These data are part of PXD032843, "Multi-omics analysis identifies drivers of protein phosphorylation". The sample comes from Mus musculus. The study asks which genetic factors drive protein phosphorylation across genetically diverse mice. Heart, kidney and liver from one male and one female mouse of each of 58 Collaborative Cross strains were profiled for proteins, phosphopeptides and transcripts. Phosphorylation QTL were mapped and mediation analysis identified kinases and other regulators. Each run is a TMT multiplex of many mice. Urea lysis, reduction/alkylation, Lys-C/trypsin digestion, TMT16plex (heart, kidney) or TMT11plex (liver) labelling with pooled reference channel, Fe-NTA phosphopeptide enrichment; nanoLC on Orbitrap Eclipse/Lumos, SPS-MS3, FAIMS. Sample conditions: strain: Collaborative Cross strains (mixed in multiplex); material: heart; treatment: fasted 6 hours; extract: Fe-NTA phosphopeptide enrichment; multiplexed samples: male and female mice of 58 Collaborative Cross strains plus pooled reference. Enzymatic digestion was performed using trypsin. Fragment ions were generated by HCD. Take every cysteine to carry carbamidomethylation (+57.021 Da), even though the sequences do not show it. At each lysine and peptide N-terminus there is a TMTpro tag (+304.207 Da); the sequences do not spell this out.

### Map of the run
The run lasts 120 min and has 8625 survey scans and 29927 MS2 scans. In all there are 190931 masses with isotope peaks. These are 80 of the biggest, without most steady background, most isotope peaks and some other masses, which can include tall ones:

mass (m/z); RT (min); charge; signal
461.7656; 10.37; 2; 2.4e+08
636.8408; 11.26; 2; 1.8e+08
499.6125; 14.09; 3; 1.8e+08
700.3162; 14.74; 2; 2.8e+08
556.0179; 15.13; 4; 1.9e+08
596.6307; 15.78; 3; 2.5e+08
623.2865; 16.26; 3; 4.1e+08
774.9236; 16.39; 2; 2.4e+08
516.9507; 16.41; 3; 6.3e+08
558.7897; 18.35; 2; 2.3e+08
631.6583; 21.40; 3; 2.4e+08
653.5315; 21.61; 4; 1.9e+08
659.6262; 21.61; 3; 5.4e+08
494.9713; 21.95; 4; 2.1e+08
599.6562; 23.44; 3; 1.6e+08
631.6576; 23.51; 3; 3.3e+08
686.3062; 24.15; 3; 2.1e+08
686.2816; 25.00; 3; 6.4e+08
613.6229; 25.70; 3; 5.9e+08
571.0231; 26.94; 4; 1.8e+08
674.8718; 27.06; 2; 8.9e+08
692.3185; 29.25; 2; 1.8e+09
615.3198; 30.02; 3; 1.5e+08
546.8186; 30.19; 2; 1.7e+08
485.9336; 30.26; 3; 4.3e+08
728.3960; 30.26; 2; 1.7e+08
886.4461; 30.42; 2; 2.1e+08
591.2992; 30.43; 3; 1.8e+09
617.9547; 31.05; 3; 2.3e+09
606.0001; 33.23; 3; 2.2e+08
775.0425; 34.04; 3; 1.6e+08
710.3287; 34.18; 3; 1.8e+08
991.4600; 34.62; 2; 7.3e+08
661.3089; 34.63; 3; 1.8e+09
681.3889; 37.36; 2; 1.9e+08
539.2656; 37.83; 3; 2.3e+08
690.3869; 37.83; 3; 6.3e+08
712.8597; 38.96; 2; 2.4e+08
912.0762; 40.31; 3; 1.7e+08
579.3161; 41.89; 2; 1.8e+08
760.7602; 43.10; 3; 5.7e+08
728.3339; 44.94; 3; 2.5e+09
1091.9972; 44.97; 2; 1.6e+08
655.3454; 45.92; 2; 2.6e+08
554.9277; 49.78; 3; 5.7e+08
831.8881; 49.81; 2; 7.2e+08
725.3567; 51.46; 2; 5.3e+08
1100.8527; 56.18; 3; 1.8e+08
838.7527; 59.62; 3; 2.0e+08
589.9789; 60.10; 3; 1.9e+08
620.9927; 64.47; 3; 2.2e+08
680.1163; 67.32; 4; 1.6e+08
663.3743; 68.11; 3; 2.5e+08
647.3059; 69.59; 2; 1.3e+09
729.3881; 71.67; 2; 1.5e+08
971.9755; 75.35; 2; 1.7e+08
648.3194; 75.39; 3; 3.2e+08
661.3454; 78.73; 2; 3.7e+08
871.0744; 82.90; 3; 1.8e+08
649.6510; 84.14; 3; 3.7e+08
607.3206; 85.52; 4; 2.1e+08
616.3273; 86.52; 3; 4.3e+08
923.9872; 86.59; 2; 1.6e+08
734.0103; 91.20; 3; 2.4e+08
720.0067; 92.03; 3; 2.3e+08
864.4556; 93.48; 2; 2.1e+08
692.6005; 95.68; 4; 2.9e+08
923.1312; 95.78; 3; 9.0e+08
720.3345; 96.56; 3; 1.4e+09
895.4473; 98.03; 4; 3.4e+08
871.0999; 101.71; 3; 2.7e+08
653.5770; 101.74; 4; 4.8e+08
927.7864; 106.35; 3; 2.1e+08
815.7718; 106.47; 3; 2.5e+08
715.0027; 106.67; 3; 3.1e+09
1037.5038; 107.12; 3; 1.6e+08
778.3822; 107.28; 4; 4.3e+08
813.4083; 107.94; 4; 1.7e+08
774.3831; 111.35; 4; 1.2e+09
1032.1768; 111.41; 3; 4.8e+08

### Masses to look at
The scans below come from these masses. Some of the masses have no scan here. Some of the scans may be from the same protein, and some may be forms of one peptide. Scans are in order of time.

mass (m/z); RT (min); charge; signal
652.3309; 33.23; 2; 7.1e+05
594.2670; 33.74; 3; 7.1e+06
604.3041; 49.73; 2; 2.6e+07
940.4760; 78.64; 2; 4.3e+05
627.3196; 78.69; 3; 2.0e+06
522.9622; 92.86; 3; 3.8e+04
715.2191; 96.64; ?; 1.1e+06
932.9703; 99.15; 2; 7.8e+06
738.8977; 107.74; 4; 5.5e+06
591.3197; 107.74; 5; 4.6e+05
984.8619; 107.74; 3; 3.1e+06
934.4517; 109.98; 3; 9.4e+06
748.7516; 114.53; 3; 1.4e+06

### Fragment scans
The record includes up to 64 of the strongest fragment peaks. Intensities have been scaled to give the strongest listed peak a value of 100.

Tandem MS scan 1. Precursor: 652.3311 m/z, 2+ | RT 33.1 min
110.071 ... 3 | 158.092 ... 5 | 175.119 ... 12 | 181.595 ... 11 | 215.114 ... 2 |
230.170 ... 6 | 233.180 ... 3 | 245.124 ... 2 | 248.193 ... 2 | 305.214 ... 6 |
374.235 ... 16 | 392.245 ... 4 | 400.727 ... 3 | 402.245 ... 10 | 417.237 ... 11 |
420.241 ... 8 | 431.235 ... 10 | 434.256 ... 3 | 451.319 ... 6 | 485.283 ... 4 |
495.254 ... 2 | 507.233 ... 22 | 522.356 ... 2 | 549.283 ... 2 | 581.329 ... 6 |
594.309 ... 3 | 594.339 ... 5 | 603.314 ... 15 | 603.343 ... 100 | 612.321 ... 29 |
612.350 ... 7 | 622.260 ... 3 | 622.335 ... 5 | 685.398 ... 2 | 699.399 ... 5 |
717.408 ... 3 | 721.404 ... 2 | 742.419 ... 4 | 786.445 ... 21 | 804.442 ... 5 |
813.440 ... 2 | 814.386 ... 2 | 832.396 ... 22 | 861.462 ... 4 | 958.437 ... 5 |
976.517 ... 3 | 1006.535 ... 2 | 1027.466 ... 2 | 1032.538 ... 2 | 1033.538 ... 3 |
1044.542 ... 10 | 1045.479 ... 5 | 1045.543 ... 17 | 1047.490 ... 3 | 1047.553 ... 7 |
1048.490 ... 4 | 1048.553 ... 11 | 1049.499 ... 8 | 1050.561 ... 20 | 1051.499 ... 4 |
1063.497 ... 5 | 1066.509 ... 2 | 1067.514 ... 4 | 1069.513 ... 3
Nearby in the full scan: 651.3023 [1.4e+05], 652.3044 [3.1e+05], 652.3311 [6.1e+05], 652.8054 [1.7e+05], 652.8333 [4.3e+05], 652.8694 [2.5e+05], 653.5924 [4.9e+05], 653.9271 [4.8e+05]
Hits:
#1 DTTVT(ph)GLGR (prob. 0.98)
Peak assignments:
y1: 175.119
y4: 402.245
b1: 420.241
b3: 622.335
b4: 721.404
y1-NH3: 158.092
y2-NH3: 215.114
y5-H3PO4: 485.283
y7-H3PO4: 685.398
y8-H3PO4: 786.445
b5-H3PO4: 804.442
b6-H3PO4: 861.462
a1: 392.245
a3: 594.339
parent-H3PO4^2: 603.343
whole tag: 305.214

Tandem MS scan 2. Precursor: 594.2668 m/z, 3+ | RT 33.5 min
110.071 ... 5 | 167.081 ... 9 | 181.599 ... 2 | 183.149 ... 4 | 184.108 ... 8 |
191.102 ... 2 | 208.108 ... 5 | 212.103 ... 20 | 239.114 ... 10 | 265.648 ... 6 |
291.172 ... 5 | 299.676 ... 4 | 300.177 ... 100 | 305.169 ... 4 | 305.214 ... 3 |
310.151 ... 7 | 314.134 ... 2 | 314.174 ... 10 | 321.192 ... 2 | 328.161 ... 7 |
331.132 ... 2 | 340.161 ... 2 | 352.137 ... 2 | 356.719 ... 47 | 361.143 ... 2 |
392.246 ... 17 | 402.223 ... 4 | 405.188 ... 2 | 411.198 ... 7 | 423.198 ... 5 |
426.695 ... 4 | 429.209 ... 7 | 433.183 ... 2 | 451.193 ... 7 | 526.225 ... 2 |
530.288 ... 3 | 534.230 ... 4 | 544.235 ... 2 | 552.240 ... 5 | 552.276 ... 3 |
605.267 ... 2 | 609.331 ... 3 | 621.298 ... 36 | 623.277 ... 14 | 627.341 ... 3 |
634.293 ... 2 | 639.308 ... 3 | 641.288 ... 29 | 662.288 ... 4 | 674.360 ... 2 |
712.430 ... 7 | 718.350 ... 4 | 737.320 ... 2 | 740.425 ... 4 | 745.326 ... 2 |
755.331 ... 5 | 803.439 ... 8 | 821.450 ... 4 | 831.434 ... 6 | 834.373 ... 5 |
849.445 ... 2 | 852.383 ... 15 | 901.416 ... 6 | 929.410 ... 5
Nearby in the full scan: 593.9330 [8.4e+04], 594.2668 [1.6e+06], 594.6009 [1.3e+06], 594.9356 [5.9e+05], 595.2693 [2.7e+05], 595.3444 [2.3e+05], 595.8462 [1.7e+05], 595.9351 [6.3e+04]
Hits: unassigned

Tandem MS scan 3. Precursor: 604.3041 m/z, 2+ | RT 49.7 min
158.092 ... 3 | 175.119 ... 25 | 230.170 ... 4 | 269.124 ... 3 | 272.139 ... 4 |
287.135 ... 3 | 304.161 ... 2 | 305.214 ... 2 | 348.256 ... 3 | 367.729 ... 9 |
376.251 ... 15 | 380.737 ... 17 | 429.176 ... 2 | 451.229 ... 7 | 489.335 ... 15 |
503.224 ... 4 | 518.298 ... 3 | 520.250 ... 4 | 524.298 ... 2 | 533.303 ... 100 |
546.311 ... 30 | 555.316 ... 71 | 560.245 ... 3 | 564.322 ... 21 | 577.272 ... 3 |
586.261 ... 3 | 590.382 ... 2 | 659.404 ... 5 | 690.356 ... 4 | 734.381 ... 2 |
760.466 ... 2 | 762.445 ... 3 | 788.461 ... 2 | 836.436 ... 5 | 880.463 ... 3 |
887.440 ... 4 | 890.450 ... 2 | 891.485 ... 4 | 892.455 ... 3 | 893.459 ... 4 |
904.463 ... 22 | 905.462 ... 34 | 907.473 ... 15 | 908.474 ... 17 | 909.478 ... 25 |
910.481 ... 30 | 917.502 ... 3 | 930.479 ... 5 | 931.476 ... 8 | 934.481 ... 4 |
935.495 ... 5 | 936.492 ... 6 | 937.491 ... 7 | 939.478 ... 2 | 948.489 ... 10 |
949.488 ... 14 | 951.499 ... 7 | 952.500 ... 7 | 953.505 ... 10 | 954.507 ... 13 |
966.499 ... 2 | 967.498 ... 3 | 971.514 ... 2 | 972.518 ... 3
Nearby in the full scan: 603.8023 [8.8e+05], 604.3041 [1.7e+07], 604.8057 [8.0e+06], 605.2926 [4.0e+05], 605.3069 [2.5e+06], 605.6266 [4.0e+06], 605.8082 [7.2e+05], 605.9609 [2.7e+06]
Hits:
#1 ALTS(ph)FER (prob. 0.99)
Peak assignments:
y1: 175.119
y2: 304.161
y3: 451.229
b1: 376.251
b2: 489.335
b3: 590.382
y1-NH3: 158.092
y2-NH3: 287.135
y4-H3PO4: 520.250
y6-H3PO4: 734.381
b4-H3PO4: 659.404
a1: 348.256
parent-H3PO4^2: 555.316
whole tag: 305.214

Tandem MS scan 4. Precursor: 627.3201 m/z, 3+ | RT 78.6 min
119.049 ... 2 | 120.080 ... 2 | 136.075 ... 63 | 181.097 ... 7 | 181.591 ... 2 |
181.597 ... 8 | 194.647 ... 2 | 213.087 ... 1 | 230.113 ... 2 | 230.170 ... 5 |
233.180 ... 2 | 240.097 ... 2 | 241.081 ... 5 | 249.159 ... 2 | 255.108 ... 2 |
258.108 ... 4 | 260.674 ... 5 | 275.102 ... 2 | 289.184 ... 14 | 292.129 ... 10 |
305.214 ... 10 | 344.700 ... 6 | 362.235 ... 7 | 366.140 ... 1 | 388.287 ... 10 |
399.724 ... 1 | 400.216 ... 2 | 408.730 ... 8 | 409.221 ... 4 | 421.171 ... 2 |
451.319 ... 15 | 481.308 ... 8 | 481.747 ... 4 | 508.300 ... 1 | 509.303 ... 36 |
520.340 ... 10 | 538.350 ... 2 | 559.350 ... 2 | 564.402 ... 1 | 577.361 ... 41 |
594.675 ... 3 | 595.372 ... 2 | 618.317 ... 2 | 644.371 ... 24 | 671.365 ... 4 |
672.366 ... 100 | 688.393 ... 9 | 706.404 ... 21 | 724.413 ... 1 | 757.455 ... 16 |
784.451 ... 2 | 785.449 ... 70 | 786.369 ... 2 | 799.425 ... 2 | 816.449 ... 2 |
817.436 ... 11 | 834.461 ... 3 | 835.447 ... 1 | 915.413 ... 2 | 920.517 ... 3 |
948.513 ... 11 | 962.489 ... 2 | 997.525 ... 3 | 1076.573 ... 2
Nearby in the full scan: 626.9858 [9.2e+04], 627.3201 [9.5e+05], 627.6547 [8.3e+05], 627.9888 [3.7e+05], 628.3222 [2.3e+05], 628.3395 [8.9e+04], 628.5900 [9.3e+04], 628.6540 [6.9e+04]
Hits:
#1 GFYIYQEGS(ph)K (prob. 0.99)
Peak assignments:
y1: 451.319
y2: 618.317
b1: 362.235
b2: 509.303
b3: 672.366
b4: 785.449
b5: 948.513
b6: 1076.573
y2-H3PO4: 520.340
y2-H3PO4^2: 260.674
y3-H3PO4: 577.361
y3-H3PO4^2: 289.184
y4-H3PO4: 706.404
y4-H2O: 786.369
y5-H3PO4: 834.461
y5-NH3: 915.413
y6-H3PO4: 997.525
a2: 481.308
a3: 644.371
a4: 757.455
a5: 920.517
internal-QE-CO: 230.113
internal-QE-H2O: 240.097
internal-QE: 258.108
internal-YQ: 292.129
internal-YQE: 421.171
F immonium: 120.080
Y immonium: 136.075
whole tag: 305.214

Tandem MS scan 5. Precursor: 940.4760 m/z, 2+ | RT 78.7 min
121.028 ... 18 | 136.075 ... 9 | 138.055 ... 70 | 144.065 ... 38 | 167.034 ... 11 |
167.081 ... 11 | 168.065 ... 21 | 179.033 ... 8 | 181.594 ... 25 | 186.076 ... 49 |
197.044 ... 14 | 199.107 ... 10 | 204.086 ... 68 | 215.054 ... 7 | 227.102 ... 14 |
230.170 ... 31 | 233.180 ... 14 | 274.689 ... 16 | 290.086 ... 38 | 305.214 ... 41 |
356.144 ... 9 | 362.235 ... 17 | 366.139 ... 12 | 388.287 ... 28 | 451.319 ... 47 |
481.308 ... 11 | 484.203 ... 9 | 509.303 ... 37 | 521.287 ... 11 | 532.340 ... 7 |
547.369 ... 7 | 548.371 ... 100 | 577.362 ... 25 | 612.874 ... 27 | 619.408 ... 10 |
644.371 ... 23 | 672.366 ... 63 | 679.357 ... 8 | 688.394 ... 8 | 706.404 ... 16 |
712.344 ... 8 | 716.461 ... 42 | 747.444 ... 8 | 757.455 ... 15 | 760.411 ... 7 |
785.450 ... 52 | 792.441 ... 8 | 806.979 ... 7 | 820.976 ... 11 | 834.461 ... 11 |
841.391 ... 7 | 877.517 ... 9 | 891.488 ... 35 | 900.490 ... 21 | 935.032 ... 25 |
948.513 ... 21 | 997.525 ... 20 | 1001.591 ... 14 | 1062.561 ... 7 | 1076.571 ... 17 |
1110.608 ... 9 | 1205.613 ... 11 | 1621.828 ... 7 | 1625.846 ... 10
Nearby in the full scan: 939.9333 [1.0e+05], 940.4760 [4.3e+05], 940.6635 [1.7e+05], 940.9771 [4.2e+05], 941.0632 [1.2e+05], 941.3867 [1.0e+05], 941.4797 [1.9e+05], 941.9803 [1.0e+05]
Same neutral mass as scan 4, at another charge and at about the same time. Recurring here: scan 4's b1, b2, b3, b4, b5, b6 and y1.
Hits:
#1 GFYIYQEGS(ph)K (prob. 0.99)
Peak assignments:
y1: 451.319
b1: 362.235
b2: 509.303
b3: 672.366
b4: 785.450
b5: 948.513
b6: 1076.571
b7: 1205.613
y3-H3PO4: 577.362
y4-H3PO4: 706.404
y5-H3PO4: 834.461
y6-H3PO4: 997.525
y7-H3PO4: 1110.608
a2: 481.308
a3: 644.371
a4: 757.455
parent-H3PO4^2: 891.488
Y immonium: 136.075
whole tag: 305.214

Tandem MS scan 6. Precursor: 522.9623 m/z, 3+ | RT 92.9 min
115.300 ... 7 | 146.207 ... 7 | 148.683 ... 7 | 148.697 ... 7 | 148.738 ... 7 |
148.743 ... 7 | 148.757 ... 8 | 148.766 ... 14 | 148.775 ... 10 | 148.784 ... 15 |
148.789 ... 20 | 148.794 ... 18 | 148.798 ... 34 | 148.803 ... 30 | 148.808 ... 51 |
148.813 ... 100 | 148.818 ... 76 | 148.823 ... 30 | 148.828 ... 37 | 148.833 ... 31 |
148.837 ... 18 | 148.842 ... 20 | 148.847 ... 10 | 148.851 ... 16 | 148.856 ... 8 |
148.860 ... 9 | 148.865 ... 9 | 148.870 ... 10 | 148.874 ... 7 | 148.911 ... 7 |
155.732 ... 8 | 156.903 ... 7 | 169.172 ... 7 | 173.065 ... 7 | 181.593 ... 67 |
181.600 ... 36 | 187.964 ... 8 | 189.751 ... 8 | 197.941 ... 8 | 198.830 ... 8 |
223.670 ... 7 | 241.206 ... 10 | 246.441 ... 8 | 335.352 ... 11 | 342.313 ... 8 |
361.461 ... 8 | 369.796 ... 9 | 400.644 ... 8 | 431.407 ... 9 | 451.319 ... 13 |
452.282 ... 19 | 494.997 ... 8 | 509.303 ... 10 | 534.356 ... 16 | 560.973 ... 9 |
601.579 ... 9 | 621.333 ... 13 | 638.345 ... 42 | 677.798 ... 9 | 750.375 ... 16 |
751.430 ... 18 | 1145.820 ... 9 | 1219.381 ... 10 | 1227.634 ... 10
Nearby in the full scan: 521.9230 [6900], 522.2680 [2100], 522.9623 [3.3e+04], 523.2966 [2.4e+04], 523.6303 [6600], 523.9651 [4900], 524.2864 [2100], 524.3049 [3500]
Hits:
#1 FGELALT(ph)K (prob. 0.85)
Peak assignments:
y1: 451.319
b1: 452.282
b2: 509.303
b3: 638.345
b4: 751.430
y2-H3PO4: 534.356

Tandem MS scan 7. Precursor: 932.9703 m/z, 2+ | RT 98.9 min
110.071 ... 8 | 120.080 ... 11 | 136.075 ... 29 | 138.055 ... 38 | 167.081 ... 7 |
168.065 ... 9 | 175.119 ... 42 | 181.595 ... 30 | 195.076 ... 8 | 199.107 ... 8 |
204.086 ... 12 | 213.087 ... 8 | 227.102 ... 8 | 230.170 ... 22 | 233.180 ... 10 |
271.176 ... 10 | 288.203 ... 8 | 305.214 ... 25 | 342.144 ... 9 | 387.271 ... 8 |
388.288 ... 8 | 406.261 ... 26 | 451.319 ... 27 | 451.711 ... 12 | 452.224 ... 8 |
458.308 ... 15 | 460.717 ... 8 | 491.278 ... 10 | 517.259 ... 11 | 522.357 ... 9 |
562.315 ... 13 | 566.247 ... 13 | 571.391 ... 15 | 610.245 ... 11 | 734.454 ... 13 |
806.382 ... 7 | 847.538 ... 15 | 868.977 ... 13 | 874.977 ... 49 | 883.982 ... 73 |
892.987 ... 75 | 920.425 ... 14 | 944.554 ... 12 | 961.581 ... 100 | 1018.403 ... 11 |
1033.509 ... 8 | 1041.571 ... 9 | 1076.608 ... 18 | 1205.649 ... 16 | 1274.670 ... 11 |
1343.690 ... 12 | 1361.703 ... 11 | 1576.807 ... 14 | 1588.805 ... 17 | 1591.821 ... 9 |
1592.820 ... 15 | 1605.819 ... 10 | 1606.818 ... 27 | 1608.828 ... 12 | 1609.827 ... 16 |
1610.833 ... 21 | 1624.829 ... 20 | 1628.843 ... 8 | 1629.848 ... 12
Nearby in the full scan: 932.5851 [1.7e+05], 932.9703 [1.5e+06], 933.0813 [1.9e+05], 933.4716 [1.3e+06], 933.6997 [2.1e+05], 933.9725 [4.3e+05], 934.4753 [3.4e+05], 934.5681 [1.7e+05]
Hits:
#1 TSS(ph)EDNLYLAVLR (prob. 0.85)
#2 TS(ph)SEDNLYLAVLR (prob. 0.10)
Positional isomers that this scan does not fully resolve.
Peak assignments, taking the likeliest candidate:
y1: 175.119
y2: 288.203
y3: 387.271
y4: 458.308
y5: 571.391
y6: 734.454
y7: 847.538
y8: 961.581
y9: 1076.608
y10: 1205.649
b1: 406.261
b6: 1018.403
y2-NH3: 271.176
y8-NH3: 944.554
y11-H3PO4: 1274.670
y12-H3PO4: 1361.703
b3-H3PO4: 562.315
b5-H3PO4: 806.382
b6-H3PO4: 920.425
b7-H3PO4: 1033.509
parent-H3PO4^2: 883.982
Y immonium: 136.075
whole tag: 305.214

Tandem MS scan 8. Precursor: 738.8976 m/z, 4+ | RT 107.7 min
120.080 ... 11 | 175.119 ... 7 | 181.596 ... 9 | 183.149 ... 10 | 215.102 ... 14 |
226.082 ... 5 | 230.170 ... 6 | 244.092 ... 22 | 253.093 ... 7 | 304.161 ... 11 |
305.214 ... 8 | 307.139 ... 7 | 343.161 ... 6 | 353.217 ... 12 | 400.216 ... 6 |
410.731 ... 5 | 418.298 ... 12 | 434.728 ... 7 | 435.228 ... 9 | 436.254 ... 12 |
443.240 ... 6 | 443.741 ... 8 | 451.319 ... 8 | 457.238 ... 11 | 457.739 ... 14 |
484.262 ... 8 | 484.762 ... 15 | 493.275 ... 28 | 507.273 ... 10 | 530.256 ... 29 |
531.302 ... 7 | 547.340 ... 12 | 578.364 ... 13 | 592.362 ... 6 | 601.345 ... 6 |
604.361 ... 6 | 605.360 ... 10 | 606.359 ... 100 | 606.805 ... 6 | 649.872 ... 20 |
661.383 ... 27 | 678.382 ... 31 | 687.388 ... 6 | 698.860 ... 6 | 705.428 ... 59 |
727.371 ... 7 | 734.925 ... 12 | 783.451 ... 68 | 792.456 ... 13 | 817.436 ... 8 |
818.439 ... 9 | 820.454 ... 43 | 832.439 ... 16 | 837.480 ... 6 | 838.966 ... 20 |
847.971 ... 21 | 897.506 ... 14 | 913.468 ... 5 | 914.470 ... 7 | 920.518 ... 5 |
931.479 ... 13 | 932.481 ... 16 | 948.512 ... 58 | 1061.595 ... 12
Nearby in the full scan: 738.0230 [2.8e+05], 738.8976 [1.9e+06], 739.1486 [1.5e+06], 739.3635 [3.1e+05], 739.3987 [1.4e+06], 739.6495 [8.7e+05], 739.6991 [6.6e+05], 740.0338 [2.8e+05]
Hits:
#1 MGLVDQLVEPLGPGIKS(ph)PEER (prob. 0.99)
Peak assignments:
y1: 175.119
y2: 304.161
y4: 530.256
y9^2: 698.860
y10^2: 727.371
y12^2: 832.439
b1: 436.254
b2: 493.275
b3: 606.359
b4: 705.428
b5: 820.454
b6: 948.512
b7: 1061.595
y8-H3PO4^2: 601.345
y9-H3PO4^2: 649.872
y10-H3PO4^2: 678.382
y11-H3PO4^2: 734.925
y12-H3PO4^2: 783.451
y13-H3PO4^2: 847.971
y14-H3PO4^2: 897.506
b6-NH3: 931.479
a3: 578.364
a5: 792.456
a6: 920.518
internal-VD: 215.102
internal-DQ: 244.092
internal-VDQ: 343.161
whole tag: 305.214

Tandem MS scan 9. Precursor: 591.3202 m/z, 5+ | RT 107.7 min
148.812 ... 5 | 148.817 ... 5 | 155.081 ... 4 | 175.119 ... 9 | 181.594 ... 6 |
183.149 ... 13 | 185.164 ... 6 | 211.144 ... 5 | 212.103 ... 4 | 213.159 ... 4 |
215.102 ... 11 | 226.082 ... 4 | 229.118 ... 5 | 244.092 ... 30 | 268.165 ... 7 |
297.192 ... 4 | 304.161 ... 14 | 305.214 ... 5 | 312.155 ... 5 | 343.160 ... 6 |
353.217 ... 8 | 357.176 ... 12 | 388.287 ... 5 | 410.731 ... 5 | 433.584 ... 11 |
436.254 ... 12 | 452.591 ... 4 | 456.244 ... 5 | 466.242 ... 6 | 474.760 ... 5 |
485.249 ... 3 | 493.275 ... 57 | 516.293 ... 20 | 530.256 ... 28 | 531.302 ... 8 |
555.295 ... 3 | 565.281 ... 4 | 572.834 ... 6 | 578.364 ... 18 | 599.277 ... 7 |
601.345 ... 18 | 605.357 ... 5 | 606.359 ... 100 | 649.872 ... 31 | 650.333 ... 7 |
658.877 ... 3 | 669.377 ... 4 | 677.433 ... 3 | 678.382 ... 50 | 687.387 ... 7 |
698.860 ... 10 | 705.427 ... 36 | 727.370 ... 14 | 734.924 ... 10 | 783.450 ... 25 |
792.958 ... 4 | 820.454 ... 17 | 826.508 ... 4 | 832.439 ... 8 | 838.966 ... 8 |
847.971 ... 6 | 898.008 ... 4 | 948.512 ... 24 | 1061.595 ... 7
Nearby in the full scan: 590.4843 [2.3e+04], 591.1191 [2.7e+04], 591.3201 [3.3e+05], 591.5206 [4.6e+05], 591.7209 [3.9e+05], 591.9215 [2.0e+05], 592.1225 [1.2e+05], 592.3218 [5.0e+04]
Same neutral mass as scan 8, at another charge and at about the same time. Recurring here: that scan's b6, b7, y1, y2, y4, y9^2, y10^2 and y12^2.
Hits:
#1 MGLVDQLVEPLGPGIKS(ph)PEER (prob. 0.99)
Peak assignments:
y1: 175.119
y2: 304.161
y4: 530.256
y6^2: 565.281
y8^2: 650.333
y9^2: 698.860
y9^3: 466.242
y10^2: 727.370
y10^3: 485.249
y12^2: 832.439
y12^3: 555.295
b1: 436.254
b2: 493.275
b3: 606.359
b4: 705.427
b5: 820.454
b6: 948.512
b7: 1061.595
y5-H3PO4: 599.277
y6-H3PO4^2: 516.293
y7-H3PO4^2: 572.834
y8-H3PO4^2: 601.345
y9-H3PO4^2: 649.872
y10-H3PO4^2: 678.382
y11-H3PO4^2: 734.924
y12-H3PO4^2: 783.450
y13-H3PO4^2: 847.971
a3: 578.364
a4: 677.433
internal-GP: 155.081
internal-PL-CO: 183.149
internal-LV-CO: 185.164
internal-PL: 211.144
internal-GPG: 212.103
internal-LV: 213.159
internal-VD: 215.102
internal-VE: 229.118
internal-DQ: 244.092
internal-PLG: 268.165
internal-VDQ: 343.160
internal-DQL: 357.176
internal-LVDQ: 456.244
whole tag: 305.214

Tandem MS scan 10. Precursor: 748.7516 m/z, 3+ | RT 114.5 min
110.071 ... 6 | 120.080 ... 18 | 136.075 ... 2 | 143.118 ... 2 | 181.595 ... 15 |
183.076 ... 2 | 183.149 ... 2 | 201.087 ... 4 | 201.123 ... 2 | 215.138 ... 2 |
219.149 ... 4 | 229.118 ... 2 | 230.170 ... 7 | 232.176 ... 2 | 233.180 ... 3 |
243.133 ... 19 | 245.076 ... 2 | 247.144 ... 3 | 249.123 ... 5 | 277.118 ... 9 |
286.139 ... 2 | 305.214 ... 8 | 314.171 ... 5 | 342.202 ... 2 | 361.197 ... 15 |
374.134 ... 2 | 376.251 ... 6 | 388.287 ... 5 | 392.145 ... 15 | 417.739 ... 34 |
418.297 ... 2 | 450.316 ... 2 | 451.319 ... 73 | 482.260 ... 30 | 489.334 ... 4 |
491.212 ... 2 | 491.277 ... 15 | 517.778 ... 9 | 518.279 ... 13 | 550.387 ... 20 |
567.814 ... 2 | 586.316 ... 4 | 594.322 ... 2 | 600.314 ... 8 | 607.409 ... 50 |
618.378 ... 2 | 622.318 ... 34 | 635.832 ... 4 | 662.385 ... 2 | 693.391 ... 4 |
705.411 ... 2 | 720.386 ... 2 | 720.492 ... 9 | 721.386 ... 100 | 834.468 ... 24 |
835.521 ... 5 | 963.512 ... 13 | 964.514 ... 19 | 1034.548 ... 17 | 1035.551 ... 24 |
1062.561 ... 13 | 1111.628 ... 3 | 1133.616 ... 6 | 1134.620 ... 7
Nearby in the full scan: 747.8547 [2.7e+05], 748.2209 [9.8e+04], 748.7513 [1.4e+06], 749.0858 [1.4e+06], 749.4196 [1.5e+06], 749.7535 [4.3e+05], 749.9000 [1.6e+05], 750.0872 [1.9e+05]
Hits:
#1 ADMVIEAVFEDLGVK (prob. 0.99)
Peak assignments:
y1: 451.319
y2: 550.387
y3: 607.409
y4: 720.492
y5: 835.521
y7: 1111.628
b1: 376.251
b2: 491.277
b3: 622.318
b4: 721.386
b5: 834.468
b6: 963.512
b7: 1034.548
b8: 1133.616
a3: 594.322
a4: 693.391
internal-EA-H2O: 183.076
internal-EA: 201.087
internal-DL-CO: 201.123
internal-IE-CO: 215.138
internal-VF-CO: 219.149
internal-DL: 229.118
internal-IE: 243.133
internal-ED: 245.076
internal-VF: 247.144
internal-FE-CO: 249.123
internal-FE: 277.118
internal-DLG: 286.139
internal-IEA: 314.171
internal-VIE: 342.202
internal-FED-H2O: 374.134
internal-FED: 392.145
internal-VFED: 491.212
F immonium: 120.080
whole tag: 305.214
b8+i: 1134.620

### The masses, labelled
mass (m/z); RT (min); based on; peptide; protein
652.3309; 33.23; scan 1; DTTVT(ph)GLGR; Hadha
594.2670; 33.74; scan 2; not assigned; -
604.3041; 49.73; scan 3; ALTS(ph)FER; Hadha
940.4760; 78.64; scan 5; GFYIYQEGS(ph)K; Hadha
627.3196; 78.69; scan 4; GFYIYQEGS(ph)K; Hadha
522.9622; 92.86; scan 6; FGELALT(ph)K; Hadha
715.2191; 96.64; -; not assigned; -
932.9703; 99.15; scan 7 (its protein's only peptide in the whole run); TSS(ph)EDNLYLAVLR (site uncertain); Plec (rests on one peptide)
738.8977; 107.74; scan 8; MGLVDQLVEPLGPGIKS(ph)PEER; Hadha
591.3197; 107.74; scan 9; MGLVDQLVEPLGPGIKS(ph)PEER; Hadha
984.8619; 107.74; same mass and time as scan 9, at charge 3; MGLVDQLVEPLGPGIKS(ph)PEER; Hadha
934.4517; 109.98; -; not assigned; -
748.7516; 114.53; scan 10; ADMVIEAVFEDLGVK; Hadha

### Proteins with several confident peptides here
- Scans 1, 3, 4, 5, 6, 8, 9 and 10: 6 peptides of Trifunctional enzyme subunit alpha, mitochondrial (Hadha, Q8BMS1). These scans cover residues 215-235, 327-334, 391-399, 416-422, 441-455 and 635-644 of its 763 residues.